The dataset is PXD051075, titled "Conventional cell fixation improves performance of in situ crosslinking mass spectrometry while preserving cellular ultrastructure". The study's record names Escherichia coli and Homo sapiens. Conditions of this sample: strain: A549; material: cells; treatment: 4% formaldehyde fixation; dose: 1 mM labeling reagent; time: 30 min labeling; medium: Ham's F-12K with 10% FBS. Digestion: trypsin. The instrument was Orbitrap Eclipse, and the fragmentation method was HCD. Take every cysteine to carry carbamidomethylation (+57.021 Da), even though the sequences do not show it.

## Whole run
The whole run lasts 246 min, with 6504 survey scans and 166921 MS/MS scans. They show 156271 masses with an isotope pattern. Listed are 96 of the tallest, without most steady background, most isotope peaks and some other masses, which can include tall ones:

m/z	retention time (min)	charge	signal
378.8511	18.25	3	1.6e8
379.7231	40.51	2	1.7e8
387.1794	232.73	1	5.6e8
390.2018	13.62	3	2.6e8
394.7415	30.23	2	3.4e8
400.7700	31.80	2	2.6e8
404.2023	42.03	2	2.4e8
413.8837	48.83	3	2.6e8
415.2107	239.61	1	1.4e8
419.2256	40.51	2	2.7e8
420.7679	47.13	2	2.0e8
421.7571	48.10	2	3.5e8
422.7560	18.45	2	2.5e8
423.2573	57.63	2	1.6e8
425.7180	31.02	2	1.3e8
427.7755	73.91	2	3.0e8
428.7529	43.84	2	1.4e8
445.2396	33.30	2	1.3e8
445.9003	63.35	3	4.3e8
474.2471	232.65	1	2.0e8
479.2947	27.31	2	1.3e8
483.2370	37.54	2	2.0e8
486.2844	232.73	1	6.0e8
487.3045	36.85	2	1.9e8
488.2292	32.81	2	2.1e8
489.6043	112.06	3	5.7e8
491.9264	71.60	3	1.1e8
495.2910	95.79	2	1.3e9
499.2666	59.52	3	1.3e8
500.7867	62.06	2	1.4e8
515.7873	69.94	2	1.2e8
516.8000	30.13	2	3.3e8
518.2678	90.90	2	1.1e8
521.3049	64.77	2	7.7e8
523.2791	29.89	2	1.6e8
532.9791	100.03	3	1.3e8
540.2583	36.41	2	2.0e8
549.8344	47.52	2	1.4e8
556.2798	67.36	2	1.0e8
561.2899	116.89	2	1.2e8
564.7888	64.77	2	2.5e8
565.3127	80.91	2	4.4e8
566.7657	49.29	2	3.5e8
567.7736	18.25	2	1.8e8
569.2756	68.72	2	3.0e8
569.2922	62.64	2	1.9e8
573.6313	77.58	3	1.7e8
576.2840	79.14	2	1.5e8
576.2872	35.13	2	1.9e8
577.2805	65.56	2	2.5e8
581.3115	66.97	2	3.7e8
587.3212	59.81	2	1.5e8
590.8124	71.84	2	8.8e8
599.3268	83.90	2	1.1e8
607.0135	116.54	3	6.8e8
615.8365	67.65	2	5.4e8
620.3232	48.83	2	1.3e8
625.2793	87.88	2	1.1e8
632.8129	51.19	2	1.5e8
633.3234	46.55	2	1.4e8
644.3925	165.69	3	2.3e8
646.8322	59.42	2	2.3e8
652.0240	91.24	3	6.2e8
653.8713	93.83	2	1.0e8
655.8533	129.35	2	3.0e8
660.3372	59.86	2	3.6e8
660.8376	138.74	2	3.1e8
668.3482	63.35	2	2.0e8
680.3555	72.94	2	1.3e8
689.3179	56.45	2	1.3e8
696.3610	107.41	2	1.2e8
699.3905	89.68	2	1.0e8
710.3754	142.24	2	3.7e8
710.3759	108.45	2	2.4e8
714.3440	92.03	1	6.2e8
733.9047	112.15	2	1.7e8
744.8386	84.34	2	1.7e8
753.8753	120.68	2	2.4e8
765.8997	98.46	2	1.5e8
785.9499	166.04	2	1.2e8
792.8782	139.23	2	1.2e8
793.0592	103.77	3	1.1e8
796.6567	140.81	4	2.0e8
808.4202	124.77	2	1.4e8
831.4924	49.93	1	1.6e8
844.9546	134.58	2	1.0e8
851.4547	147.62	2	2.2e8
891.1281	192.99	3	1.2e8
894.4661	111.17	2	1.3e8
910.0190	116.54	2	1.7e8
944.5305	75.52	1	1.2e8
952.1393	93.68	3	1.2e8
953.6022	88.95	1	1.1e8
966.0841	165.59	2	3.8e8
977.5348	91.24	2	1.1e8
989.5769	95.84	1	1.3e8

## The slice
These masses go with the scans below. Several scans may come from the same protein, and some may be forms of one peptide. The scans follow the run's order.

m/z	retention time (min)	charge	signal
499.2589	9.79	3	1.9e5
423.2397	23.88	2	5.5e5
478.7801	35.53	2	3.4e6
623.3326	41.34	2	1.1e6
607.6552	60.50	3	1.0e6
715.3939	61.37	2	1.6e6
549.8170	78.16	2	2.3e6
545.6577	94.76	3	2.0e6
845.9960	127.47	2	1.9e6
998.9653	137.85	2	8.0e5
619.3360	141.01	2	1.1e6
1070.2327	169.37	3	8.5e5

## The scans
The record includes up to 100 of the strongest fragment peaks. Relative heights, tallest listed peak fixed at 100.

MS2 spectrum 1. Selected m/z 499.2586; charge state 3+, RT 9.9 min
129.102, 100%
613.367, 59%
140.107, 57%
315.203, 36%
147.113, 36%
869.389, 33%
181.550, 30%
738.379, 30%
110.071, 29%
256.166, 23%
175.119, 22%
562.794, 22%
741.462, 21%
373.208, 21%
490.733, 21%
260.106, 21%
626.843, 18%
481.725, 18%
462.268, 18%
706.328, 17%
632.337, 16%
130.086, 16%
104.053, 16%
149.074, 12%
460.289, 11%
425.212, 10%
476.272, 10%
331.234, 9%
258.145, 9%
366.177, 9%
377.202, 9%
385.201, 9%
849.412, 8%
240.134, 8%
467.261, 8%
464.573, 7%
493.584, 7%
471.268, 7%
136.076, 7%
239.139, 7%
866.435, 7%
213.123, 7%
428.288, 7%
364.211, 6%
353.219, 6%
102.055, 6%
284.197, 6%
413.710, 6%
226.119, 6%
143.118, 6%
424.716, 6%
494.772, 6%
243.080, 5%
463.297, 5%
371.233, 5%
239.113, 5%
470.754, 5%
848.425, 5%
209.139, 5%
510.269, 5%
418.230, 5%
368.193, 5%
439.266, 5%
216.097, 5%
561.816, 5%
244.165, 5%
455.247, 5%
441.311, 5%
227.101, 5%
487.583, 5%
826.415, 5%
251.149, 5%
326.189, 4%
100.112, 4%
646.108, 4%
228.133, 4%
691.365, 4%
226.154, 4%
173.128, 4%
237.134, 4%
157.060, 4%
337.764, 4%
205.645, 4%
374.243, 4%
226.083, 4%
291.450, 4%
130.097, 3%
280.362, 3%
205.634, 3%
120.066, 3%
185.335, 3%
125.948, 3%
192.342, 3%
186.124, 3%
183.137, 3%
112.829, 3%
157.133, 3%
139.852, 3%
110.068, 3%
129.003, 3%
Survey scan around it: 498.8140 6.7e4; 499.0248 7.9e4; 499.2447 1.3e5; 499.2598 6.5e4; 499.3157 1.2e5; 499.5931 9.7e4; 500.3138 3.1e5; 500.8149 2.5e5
Potential peptides: {"NEKGQLGHGDTK[Propionyl]R": "40%"}
Protein: Protein RCC2 (RCC2, Q9P258), if the peptide is right
What each peak is: 102.055 -> imm. E, 110.071 -> imm. H, 175.119 -> y1+, 216.097 -> a2+, 226.083 -> b2-H2O+, 385.201 -> y6++, 413.710 -> y7++, 418.230 -> y11+++, 460.289 -> y3+, 493.584 -> precursor-NH3+++, 562.794 -> y10++, 626.843 -> y11++, 632.337 -> y5+, 691.365 -> y12++, 826.415 -> y7+

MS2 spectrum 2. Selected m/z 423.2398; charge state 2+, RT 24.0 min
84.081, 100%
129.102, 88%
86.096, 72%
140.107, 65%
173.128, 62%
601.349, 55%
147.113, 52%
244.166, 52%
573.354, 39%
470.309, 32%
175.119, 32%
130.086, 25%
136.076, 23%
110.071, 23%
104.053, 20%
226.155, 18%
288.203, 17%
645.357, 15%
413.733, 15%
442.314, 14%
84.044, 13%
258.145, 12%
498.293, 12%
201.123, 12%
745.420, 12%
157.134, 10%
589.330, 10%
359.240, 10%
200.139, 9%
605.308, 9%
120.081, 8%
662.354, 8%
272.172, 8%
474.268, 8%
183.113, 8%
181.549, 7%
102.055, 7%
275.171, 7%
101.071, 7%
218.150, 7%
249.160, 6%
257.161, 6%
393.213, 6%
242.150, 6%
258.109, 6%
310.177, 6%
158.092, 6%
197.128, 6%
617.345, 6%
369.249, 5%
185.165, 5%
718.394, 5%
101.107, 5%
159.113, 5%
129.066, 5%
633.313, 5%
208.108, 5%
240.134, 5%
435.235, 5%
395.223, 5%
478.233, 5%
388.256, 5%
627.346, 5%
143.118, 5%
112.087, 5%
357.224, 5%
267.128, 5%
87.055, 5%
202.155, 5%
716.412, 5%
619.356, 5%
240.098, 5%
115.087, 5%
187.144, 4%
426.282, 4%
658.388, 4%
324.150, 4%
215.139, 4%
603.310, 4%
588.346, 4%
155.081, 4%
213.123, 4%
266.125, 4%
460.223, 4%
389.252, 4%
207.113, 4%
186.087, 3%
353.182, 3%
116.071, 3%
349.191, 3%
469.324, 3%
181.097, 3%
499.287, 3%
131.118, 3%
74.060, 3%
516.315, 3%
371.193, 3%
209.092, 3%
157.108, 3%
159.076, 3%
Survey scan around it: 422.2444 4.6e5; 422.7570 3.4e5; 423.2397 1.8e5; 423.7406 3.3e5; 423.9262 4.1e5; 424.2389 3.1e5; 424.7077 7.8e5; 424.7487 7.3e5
Potential peptides: {"KQELEAK": "50%"}
Protein: Golgin subfamily A member 4 (GOLGA4, Q13439) (or a close relative), if the peptide is right
What each peak is: 84.044 -> imm. E-H2O, 84.081 -> imm. K-NH3, 86.096 -> imm. L/I, 101.071 -> imm. Q, 101.107 -> a1+, 102.055 -> imm. E, 129.102 -> y1-H2O+, 130.086 -> y1-NH3+, 147.113 -> y1+, 200.139 -> y2-H2O+, 201.123 -> y2-NH3+, 218.150 -> y2+, 240.134 -> b2-NH3+, 257.161 -> b2+, 499.287 -> b4+

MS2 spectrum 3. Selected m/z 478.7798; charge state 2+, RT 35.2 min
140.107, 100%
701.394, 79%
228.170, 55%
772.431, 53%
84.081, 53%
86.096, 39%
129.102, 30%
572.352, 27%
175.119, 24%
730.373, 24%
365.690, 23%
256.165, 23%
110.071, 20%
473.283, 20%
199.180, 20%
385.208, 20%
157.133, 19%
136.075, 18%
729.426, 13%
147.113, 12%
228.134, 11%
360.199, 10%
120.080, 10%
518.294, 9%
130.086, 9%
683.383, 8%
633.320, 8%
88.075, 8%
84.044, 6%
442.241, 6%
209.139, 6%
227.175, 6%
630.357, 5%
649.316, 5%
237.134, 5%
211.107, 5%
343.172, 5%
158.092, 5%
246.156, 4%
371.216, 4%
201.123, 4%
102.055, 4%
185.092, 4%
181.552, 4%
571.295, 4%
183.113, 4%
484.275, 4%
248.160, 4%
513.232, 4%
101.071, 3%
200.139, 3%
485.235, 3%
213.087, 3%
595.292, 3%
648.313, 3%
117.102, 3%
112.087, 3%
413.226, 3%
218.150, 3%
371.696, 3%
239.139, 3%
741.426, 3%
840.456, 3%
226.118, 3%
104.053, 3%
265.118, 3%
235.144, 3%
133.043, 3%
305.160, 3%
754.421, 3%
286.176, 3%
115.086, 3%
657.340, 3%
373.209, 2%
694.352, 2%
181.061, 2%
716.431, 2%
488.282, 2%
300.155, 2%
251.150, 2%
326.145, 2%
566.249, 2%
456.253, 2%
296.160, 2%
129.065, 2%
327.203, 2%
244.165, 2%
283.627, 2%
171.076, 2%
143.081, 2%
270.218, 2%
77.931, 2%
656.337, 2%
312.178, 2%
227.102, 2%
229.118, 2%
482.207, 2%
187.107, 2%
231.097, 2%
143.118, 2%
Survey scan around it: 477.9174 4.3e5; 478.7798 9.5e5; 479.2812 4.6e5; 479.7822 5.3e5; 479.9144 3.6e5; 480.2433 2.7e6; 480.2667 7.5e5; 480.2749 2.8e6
Potential peptides: {"K[Propionyl]AEVINAR": "90%"}
Protein: Glutathione hydrolase 1 proenzyme (GGT1, P19440) (or a close relative)
What each peak is: 84.044 -> imm. E-H2O, 86.096 -> imm. L/I, 102.055 -> imm. E, 112.087 -> imm. R-NH3, 157.133 -> a1+, 158.092 -> y1-NH3+, 175.119 -> y1+, 200.139 -> IN-CO internal, 201.123 -> EV-CO internal, 211.107 -> EV-H2O internal, 228.134 -> IN internal, 228.170 -> a2+, 229.118 -> EV internal, 239.139 -> b2-NH3+, 246.156 -> y2+, 256.165 -> b2+, 300.155 -> AEV internal, 327.203 -> VIN internal, 343.172 -> y3-NH3+, 360.199 -> y3+, 385.208 -> b3+, 456.253 -> y4-NH3+, 473.283 -> y4+, 484.275 -> b4+, 572.352 -> y5+, 683.383 -> y6-H2O+, 701.394 -> y6+, 754.421 -> y7-H2O+, 772.431 -> y7+

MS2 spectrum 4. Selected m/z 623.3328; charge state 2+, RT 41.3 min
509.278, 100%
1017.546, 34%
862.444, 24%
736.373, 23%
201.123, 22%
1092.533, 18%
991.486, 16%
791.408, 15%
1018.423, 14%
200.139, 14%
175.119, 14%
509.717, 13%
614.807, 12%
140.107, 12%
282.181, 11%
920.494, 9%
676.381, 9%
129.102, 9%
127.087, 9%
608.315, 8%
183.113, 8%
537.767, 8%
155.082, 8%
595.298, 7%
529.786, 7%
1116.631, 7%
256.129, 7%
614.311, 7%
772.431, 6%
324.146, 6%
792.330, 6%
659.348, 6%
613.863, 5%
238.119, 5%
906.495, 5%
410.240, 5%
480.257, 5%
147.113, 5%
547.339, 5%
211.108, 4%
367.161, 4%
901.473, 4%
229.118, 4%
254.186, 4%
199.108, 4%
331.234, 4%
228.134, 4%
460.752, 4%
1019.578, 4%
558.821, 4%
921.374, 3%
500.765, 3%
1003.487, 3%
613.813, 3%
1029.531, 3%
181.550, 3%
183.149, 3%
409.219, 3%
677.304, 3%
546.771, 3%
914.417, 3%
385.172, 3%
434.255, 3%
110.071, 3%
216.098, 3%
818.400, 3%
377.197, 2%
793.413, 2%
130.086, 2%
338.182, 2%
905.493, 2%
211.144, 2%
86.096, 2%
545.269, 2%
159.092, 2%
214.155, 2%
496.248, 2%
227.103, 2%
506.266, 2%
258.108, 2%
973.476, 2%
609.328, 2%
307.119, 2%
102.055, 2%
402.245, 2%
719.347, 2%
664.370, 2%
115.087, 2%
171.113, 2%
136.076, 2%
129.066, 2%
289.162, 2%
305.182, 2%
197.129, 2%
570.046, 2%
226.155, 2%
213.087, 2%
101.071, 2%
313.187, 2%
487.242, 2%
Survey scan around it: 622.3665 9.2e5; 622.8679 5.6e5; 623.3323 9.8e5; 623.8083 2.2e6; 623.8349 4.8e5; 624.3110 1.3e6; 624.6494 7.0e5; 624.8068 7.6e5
Potential peptides: {"EVPK[Propionyl]QQAAYR": "90%"}
Protein: Protein RCC2 (RCC2, Q9P258)
What each peak is: 101.071 -> imm. Q, 102.055 -> a1+, 136.076 -> imm. Y, 175.119 -> y1+, 201.123 -> a2+, 211.108 -> b2-H2O+, 229.118 -> b2+, 338.182 -> y2+, 409.219 -> y3+, 410.240 -> PK[Propionyl]Q internal, 460.752 -> y7++, 480.257 -> y4+, 500.765 -> y8-NH3++, 509.278 -> y8++, 608.315 -> y5+, 719.347 -> y6-NH3+, 736.373 -> y6+, 920.494 -> y7+, 1017.546 -> y8+

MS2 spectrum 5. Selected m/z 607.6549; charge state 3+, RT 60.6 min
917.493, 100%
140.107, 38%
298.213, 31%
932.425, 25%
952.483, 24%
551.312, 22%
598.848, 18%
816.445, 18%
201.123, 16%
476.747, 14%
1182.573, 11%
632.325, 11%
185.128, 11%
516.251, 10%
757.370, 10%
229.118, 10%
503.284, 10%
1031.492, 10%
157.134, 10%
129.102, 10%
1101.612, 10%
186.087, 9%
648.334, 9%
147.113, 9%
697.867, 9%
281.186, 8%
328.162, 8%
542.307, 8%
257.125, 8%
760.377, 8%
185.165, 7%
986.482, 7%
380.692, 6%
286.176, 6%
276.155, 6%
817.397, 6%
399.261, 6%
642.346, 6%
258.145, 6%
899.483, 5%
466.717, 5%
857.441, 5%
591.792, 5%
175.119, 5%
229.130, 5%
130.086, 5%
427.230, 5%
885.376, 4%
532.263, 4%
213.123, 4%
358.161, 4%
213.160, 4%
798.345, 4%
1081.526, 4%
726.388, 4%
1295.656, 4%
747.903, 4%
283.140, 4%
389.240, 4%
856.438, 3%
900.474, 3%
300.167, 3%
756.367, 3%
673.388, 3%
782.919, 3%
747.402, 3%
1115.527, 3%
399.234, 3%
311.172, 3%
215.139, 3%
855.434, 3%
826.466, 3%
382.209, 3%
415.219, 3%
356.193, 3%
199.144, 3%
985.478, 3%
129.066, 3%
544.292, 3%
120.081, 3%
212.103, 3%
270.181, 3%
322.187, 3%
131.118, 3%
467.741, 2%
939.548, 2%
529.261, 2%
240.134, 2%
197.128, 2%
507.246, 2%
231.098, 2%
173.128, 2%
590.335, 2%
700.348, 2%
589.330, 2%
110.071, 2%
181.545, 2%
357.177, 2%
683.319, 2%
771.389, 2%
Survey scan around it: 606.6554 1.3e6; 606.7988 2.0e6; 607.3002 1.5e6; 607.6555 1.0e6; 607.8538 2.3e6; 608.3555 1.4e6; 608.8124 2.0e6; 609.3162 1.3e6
Potential peptides: {"AGGAAVVITEPEHTK[Propionyl]ER": "85%"}
Protein: Protein RCC2 (RCC2, Q9P258)
What each peak is: 110.071 -> imm. H, 129.066 -> b2+, 175.119 -> y1+, 186.087 -> b3+, 229.130 -> a4+, 257.125 -> b4+, 300.167 -> a5+, 328.162 -> b5+, 399.234 -> a6+, 427.230 -> b6+, 467.741 -> y7-H2O++, 476.747 -> y7++, 532.263 -> y8-H2O++, 589.330 -> y4+, 591.792 -> y9++, 648.334 -> y10++, 697.867 -> y11++, 726.388 -> y5+, 747.402 -> y12++, 747.903 -> y12++ M+1, 782.919 -> y13++, 855.434 -> y6+, 952.483 -> y7+, 1081.526 -> y8+, 1182.573 -> y9+, 1295.656 -> y10+

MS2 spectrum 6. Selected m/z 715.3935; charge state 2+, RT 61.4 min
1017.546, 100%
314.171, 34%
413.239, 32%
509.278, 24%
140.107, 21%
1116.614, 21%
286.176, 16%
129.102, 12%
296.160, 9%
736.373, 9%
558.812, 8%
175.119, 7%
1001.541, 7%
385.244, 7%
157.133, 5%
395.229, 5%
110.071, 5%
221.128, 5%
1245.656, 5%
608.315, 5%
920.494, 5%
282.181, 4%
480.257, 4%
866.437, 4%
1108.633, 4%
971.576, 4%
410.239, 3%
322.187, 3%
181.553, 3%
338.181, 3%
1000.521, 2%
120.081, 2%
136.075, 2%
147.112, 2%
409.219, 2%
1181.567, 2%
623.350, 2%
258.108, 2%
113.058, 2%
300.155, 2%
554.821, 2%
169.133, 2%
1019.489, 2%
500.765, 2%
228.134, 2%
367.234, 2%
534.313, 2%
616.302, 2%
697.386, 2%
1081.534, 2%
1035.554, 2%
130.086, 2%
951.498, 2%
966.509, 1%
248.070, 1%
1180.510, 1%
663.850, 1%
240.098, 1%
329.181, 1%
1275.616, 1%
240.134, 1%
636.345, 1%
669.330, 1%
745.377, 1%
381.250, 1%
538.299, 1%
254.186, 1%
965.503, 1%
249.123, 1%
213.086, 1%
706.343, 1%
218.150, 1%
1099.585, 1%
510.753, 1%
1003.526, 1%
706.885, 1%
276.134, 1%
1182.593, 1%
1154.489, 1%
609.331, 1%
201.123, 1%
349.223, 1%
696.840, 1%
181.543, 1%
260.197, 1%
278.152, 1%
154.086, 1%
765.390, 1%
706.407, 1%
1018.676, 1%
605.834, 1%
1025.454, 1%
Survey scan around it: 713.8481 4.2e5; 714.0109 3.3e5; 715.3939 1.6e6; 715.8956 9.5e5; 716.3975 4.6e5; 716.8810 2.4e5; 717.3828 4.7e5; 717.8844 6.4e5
Against scan 4, the neutral mass is about 184.12 Da heavier. The peaks in common include scan 4's y2+, y3+, y4+, y5+, y6+, y7+, y8+ and y8++. Shifted by that mass: that scan's b2+ to 413.239 (b3+ here).
Potential peptides: {"K[Propionyl]EVPK[Propionyl]QQAAYR": "90%"}
Protein: Protein RCC2 (RCC2, Q9P258)
What each peak is: 136.075 -> imm. Y, 157.133 -> a1+, 175.119 -> y1+, 254.186 -> PK[Propionyl]-CO internal, 282.181 -> PK[Propionyl] internal, 286.176 -> a2+, 296.160 -> b2-H2O+, 314.171 -> b2+, 338.181 -> y2+, 381.250 -> VPK[Propionyl] internal, 385.244 -> a3+, 395.229 -> b3-H2O+, 409.219 -> y3+, 410.239 -> PK[Propionyl]Q internal, 413.239 -> b3+, 480.257 -> y4+, 500.765 -> y8-NH3++, 509.278 -> y8++, 538.299 -> PK[Propionyl]QQ internal, 558.812 -> y9++, 608.315 -> y5+, 609.331 -> PK[Propionyl]QQA internal, 706.885 -> precursor-NH3++, 736.373 -> y6+, 920.494 -> y7+, 1000.521 -> y8-NH3+, 1017.546 -> y8+, 1099.585 -> y9-NH3+, 1116.614 -> y9+, 1245.656 -> y10+

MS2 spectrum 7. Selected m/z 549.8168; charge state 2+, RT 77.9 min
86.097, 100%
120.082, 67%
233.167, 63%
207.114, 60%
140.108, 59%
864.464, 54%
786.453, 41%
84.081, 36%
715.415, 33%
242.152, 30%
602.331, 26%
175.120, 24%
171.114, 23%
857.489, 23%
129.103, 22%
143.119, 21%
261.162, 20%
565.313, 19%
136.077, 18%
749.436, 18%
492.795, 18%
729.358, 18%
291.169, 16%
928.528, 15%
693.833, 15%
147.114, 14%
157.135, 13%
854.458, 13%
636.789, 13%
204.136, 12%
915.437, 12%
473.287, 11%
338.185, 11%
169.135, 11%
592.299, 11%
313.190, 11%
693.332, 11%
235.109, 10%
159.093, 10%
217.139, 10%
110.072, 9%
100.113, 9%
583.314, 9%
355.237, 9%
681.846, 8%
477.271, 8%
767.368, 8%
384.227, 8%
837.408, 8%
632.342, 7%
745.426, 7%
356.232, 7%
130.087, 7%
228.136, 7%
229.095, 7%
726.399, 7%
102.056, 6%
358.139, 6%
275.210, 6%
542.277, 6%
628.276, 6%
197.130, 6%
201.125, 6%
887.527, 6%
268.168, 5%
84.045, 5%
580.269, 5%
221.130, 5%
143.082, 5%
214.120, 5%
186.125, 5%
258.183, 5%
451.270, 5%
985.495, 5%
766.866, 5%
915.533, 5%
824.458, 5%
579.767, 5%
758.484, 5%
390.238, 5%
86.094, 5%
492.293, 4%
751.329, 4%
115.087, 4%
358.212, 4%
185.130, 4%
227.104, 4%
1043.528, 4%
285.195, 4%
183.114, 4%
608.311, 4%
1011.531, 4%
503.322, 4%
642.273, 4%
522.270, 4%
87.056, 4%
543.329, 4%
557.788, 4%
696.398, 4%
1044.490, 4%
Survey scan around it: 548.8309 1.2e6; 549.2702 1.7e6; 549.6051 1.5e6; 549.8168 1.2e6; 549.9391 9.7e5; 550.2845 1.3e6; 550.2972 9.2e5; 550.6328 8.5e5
Potential peptides: {"GLAAALENK[Propionyl]R": "90%"}
Protein: Glutathione hydrolase 1 proenzyme (GGT1, P19440)
What each peak is: 84.045 -> imm. E-H2O, 86.097 -> imm. L/I, 87.056 -> imm. N, 102.056 -> imm. E, 143.119 -> a2+, 171.114 -> b2+, 175.120 -> y1+, 214.120 -> AAA internal, 242.152 -> b3+, 285.195 -> a4+, 313.190 -> b4+, 356.232 -> a5+, 358.212 -> y5++, 384.227 -> b5+, 473.287 -> y3+, 602.331 -> y4+, 715.415 -> y5+, 786.453 -> y6+, 857.489 -> y7+, 928.528 -> y8+

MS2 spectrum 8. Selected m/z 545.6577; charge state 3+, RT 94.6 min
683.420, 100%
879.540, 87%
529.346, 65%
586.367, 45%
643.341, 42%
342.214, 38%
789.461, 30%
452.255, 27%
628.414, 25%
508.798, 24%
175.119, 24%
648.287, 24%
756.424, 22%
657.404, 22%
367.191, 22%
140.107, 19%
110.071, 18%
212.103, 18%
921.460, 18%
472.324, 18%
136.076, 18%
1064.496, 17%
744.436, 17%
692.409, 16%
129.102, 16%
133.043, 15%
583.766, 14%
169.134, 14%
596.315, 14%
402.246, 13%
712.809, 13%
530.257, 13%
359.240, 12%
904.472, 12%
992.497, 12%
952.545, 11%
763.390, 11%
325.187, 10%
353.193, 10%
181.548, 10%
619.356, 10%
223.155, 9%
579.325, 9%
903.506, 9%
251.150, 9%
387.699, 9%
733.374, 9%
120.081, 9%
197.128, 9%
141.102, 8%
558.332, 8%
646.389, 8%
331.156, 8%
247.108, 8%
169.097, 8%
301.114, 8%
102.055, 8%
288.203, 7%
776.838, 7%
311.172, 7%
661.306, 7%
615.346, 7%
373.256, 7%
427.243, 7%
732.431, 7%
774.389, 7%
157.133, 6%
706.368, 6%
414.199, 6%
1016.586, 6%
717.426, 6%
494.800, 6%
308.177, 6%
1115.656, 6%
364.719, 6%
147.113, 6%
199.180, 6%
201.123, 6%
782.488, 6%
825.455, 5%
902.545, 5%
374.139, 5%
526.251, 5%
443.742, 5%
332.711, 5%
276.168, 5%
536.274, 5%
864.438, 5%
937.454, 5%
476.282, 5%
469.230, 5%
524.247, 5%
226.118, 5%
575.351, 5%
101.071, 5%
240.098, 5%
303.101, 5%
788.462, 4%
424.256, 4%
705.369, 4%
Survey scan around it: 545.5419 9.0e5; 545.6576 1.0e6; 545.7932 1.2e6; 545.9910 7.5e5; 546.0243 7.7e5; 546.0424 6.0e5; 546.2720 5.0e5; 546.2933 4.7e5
Potential peptides: {"TKDGQILPVPNVVVR": "99%"}
Protein: Protein RCC2 (RCC2, Q9P258)
What each peak is: 101.071 -> imm. Q, 175.119 -> y1+, 301.114 -> DGQ internal, 311.172 -> VPN internal, 342.214 -> y6++, 373.256 -> y3+, 414.199 -> DGQI internal, 427.243 -> b8++, 472.324 -> y4+, 530.257 -> b5+, 586.367 -> y5+, 615.346 -> a6+, 643.341 -> b6+, 683.420 -> y6+, 756.424 -> b7+, 782.488 -> y7+, 879.540 -> y8+, 952.545 -> b9+

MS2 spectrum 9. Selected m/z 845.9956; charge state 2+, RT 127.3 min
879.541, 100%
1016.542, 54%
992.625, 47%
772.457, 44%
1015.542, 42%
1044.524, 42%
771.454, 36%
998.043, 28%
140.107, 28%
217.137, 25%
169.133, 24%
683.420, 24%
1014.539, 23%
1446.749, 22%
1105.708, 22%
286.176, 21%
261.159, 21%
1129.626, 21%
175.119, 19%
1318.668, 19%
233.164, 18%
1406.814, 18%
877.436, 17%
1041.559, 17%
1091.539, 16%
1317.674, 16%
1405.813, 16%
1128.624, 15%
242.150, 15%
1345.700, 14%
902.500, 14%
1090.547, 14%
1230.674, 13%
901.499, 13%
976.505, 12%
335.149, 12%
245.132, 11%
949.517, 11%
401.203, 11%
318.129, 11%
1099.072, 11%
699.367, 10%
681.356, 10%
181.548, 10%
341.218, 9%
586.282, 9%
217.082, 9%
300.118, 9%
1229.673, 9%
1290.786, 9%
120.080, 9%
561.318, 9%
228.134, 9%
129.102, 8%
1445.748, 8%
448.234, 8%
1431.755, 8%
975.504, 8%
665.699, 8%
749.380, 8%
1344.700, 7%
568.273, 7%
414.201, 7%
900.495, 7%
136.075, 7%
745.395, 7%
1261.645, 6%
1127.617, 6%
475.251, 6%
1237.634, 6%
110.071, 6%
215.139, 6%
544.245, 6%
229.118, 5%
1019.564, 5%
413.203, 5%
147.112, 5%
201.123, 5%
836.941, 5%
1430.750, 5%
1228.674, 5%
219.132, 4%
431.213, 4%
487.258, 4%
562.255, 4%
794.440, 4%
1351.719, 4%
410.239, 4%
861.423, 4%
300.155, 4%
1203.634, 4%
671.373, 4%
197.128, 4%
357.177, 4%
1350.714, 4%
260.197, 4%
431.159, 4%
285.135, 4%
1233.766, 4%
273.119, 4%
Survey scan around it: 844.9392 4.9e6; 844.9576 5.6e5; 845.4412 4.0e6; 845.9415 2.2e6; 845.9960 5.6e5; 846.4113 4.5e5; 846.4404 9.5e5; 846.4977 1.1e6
Relative to scan 8, this peptide measures about 56.03 Da heavier. Shared peaks include scan 8's y1+, y6+ and y8+. Shifted by that mass: scan 8's b5+ to 586.282, b6+ to 699.367.
Potential peptides: {"TK[Propionyl]DGQILPVPNVVVR": "90%"}
Protein: Protein RCC2 (RCC2, Q9P258)
What each peak is: 175.119 -> y1+, 286.176 -> b2+, 357.177 -> K[Propionyl]DG internal, 401.203 -> b3+, 410.239 -> VPNV internal, 414.201 -> DGQI internal, 568.273 -> b5-H2O+, 586.282 -> b5+, 671.373 -> a6+, 681.356 -> b6-H2O+, 683.420 -> y6+, 699.367 -> b6+, 794.440 -> b7-H2O+, 879.541 -> y8+, 992.625 -> y9+, 1105.708 -> y10+, 1233.766 -> y11+, 1290.786 -> y12+, 1405.813 -> y13+, 1406.814 -> y13+ M+1

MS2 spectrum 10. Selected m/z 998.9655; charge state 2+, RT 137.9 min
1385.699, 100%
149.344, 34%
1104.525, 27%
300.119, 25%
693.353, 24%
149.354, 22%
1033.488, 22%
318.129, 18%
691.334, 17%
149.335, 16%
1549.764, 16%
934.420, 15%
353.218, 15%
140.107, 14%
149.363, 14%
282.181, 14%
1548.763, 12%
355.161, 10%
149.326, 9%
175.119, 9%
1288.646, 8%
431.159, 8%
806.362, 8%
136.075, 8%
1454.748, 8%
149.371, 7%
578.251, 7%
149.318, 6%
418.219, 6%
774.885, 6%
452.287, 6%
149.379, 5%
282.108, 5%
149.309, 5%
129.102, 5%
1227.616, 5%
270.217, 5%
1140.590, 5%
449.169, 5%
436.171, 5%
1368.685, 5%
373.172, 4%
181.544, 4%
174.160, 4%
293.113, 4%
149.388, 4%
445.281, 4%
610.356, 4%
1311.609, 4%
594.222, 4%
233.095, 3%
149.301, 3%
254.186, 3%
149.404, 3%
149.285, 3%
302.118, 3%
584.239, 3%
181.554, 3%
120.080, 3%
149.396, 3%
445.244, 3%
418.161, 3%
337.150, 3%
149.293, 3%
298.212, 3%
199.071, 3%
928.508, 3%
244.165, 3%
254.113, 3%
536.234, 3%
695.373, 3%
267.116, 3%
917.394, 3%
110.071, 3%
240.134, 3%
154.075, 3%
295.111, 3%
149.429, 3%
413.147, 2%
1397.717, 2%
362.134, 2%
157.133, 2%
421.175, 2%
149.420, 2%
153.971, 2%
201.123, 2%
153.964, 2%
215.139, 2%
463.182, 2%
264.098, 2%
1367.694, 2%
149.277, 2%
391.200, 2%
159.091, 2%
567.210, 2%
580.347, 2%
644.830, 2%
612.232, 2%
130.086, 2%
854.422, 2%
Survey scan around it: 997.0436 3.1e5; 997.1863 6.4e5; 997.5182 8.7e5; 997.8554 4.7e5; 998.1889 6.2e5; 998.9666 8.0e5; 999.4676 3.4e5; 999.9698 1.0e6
Potential peptides: {"ESTMYPK[Propionyl]AVQDLCGWR": "90%"}
Protein: Protein RCC2 (RCC2, Q9P258)
What each peak is: 136.075 -> imm. Y, 159.091 -> imm. W, 175.119 -> y1+, 199.071 -> b2-H2O+, 233.095 -> TM internal, 254.186 -> PK[Propionyl]-CO internal, 267.116 -> MY-CO internal, 282.181 -> PK[Propionyl] internal, 295.111 -> MY internal, 300.119 -> b3-H2O+, 318.129 -> b3+, 353.218 -> PK[Propionyl]A internal, 418.219 -> y3+, 421.175 -> a4+, 431.159 -> b4-H2O+, 445.244 -> YPK[Propionyl] internal, 449.169 -> b4+, 452.287 -> PK[Propionyl]AV internal, 578.251 -> y4+, 580.347 -> PK[Propionyl]AVQ internal, 584.239 -> a5+, 594.222 -> b5-H2O+, 612.232 -> b5+, 644.830 -> y10++, 691.334 -> y5+, 693.353 -> y11++, 695.373 -> PK[Propionyl]AVQD internal, 774.885 -> y12++, 806.362 -> y6+, 917.394 -> y7-NH3+, 934.420 -> y7+, 1033.488 -> y8+, 1104.525 -> y9+, 1288.646 -> y10+, 1367.694 -> y11-H2O+, 1385.699 -> y11+, 1548.763 -> y12+, 1549.764 -> y12+ M+1

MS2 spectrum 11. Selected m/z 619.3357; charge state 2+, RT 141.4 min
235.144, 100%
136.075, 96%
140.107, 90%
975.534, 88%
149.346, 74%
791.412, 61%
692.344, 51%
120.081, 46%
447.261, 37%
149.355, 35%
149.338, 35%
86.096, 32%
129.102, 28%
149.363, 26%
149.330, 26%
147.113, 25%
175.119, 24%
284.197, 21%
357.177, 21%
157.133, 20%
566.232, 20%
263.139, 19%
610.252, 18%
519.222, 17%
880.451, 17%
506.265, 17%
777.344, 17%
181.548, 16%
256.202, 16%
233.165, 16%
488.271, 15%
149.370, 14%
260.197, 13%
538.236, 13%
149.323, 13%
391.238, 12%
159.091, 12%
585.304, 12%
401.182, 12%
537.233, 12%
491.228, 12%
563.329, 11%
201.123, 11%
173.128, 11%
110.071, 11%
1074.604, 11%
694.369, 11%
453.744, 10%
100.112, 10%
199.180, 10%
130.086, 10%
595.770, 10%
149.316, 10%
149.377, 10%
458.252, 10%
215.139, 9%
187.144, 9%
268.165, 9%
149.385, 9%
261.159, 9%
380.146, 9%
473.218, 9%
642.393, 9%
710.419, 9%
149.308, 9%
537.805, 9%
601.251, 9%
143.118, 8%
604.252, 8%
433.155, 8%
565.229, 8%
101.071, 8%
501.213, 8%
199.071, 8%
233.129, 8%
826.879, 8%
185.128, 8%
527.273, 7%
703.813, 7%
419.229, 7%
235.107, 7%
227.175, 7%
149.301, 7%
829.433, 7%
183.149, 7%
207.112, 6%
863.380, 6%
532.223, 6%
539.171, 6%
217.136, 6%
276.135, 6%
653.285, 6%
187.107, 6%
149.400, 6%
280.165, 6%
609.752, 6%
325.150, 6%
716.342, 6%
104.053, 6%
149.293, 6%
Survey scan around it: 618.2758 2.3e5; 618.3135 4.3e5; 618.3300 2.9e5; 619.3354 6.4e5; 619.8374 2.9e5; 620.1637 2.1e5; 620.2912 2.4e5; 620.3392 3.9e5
Potential peptides: {"YVK[Propionyl]VWDMLK": "90%"}
Protein: U3 small nucleolar RNA-associated protein 15 homolog (UTP15, Q8TED0)
What each peak is: 86.096 -> imm. L/I, 104.053 -> imm. M, 129.102 -> y1-H2O+, 130.086 -> y1-NH3+, 136.075 -> imm. Y, 147.113 -> y1+, 159.091 -> imm. W, 235.144 -> a2+, 260.197 -> y2+, 263.139 -> b2+, 391.238 -> y3+, 401.182 -> VWD internal, 433.155 -> WDM internal, 447.261 -> b3+, 488.271 -> y7++, 506.265 -> y4+, 532.223 -> VWDM internal, 537.805 -> y8++, 585.304 -> K[Propionyl]VWD internal, 692.344 -> y5+, 791.412 -> y6+, 829.433 -> b6-H2O+, 975.534 -> y7+, 1074.604 -> y8+

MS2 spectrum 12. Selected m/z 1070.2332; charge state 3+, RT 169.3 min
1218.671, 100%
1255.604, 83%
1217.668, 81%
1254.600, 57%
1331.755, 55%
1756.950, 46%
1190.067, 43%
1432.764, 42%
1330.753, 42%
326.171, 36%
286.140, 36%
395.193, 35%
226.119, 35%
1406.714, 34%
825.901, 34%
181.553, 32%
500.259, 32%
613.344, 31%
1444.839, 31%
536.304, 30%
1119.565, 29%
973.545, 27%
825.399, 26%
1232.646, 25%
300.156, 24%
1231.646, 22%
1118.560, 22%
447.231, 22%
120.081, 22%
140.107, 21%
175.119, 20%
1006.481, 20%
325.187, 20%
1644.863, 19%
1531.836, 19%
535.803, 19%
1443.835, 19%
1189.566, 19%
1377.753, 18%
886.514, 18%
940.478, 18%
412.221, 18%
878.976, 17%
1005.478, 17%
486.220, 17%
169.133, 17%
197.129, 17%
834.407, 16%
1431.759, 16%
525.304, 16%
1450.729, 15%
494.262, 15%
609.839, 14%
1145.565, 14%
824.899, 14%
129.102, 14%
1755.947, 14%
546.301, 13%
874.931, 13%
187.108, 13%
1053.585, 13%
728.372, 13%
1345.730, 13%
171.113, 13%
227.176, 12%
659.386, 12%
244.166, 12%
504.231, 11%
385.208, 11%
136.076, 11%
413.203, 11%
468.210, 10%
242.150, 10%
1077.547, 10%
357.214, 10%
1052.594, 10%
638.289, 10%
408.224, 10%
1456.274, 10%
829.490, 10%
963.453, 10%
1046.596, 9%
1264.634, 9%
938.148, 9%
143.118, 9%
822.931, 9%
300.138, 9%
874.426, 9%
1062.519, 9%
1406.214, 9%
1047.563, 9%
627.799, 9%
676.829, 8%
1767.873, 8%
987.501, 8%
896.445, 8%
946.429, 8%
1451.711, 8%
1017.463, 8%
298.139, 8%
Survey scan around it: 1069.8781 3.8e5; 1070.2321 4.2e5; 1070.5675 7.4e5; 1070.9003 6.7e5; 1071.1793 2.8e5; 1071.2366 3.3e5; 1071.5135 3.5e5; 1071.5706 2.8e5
Potential peptides: {"TSESVLSVEHGQPVESVLLFPSGGLLVSAGGR": "90%"}
Protein: U3 small nucleolar RNA-associated protein 15 homolog (UTP15, Q8TED0)
What each peak is: 120.081 -> imm. F, 175.119 -> y1+, 325.187 -> QPV internal, 326.171 -> PVE internal, 412.221 -> PSGGL internal, 413.203 -> PVES internal, 447.231 -> y5+, 486.220 -> b5-H2O+, 504.231 -> b5+, 525.304 -> PSGGLL internal, 535.803 -> y12++, 546.301 -> y6+, 627.799 -> b12++, 659.386 -> y7+, 824.899 -> b16-H2O++, 825.399 -> b16-H2O++ M+1, 825.901 -> b16-H2O++ M+2, 829.490 -> y9+, 874.426 -> b17-H2O++, 874.931 -> b17-NH3++, 886.514 -> y10+, 973.545 -> y11+, 1052.594 -> y12-H2O+, 1217.668 -> y13+, 1218.671 -> y13+ M+1, 1254.600 -> b12+, 1255.604 -> b12+ M+1, 1330.753 -> y14+, 1331.755 -> y14+ M+1, 1443.835 -> y15+, 1444.839 -> y15+ M+1, 1450.729 -> b14+
Further peaks fit a co-eluting peptide: GLDVPQVSLIINYDLPNNR, charge 2, m/z 1070.57; its peaks: 171.113 -> b2+, 286.140 -> b3+, 385.208 -> b4+, 500.259 -> y4+, 613.344 -> y5+, 728.372 -> y6+, 1005.478 -> y8+, 1118.560 -> y9+, 1231.646 -> y10+, 1431.759 -> y12+, 1755.947 -> y15+

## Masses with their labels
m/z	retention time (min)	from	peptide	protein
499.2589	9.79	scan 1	NEKGQLGHGDTK[Propionyl]R (only a guess)	RCC2, if the peptide is right
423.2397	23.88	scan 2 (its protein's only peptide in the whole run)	KQELEAK (uncertain)	GOLGA4 (or a close relative), if the peptide is right (rests on one peptide)
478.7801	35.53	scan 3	K[Propionyl]AEVINAR	GGT1 (or a close relative)
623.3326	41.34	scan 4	EVPK[Propionyl]QQAAYR	RCC2
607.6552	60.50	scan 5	AGGAAVVITEPEHTK[Propionyl]ER	RCC2
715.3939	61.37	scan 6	K[Propionyl]EVPK[Propionyl]QQAAYR	RCC2
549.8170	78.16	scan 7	GLAAALENK[Propionyl]R	GGT1
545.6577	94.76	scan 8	TKDGQILPVPNVVVR	RCC2
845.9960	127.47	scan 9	TK[Propionyl]DGQILPVPNVVVR	RCC2
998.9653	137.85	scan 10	ESTMYPK[Propionyl]AVQDLCGWR	RCC2
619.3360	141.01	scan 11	YVK[Propionyl]VWDMLK	UTP15
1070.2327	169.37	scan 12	TSESVLSVEHGQPVESVLLFPSGGLLVSAGGR	UTP15

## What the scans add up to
- Scans 3 and 7: 2 peptides of Glutathione hydrolase 1 proenzyme (GGT1, P19440). These scans cover residues 100-107 and 173-182 of its 569 residues. 1 of the peptides could also come from a close relative.
- Scans 4, 5, 6, 8, 9 and 10: 5 peptides of Protein RCC2 (RCC2, Q9P258). These scans cover residues 78-94, 120-130, 319-333 and 416-431 of its 522 residues. Scan 1 may belong here too.
- Scans 11 and 12: 2 peptides of U3 small nucleolar RNA-associated protein 15 homolog (UTP15, Q8TED0). These scans cover residues 196-236 of its 518 residues.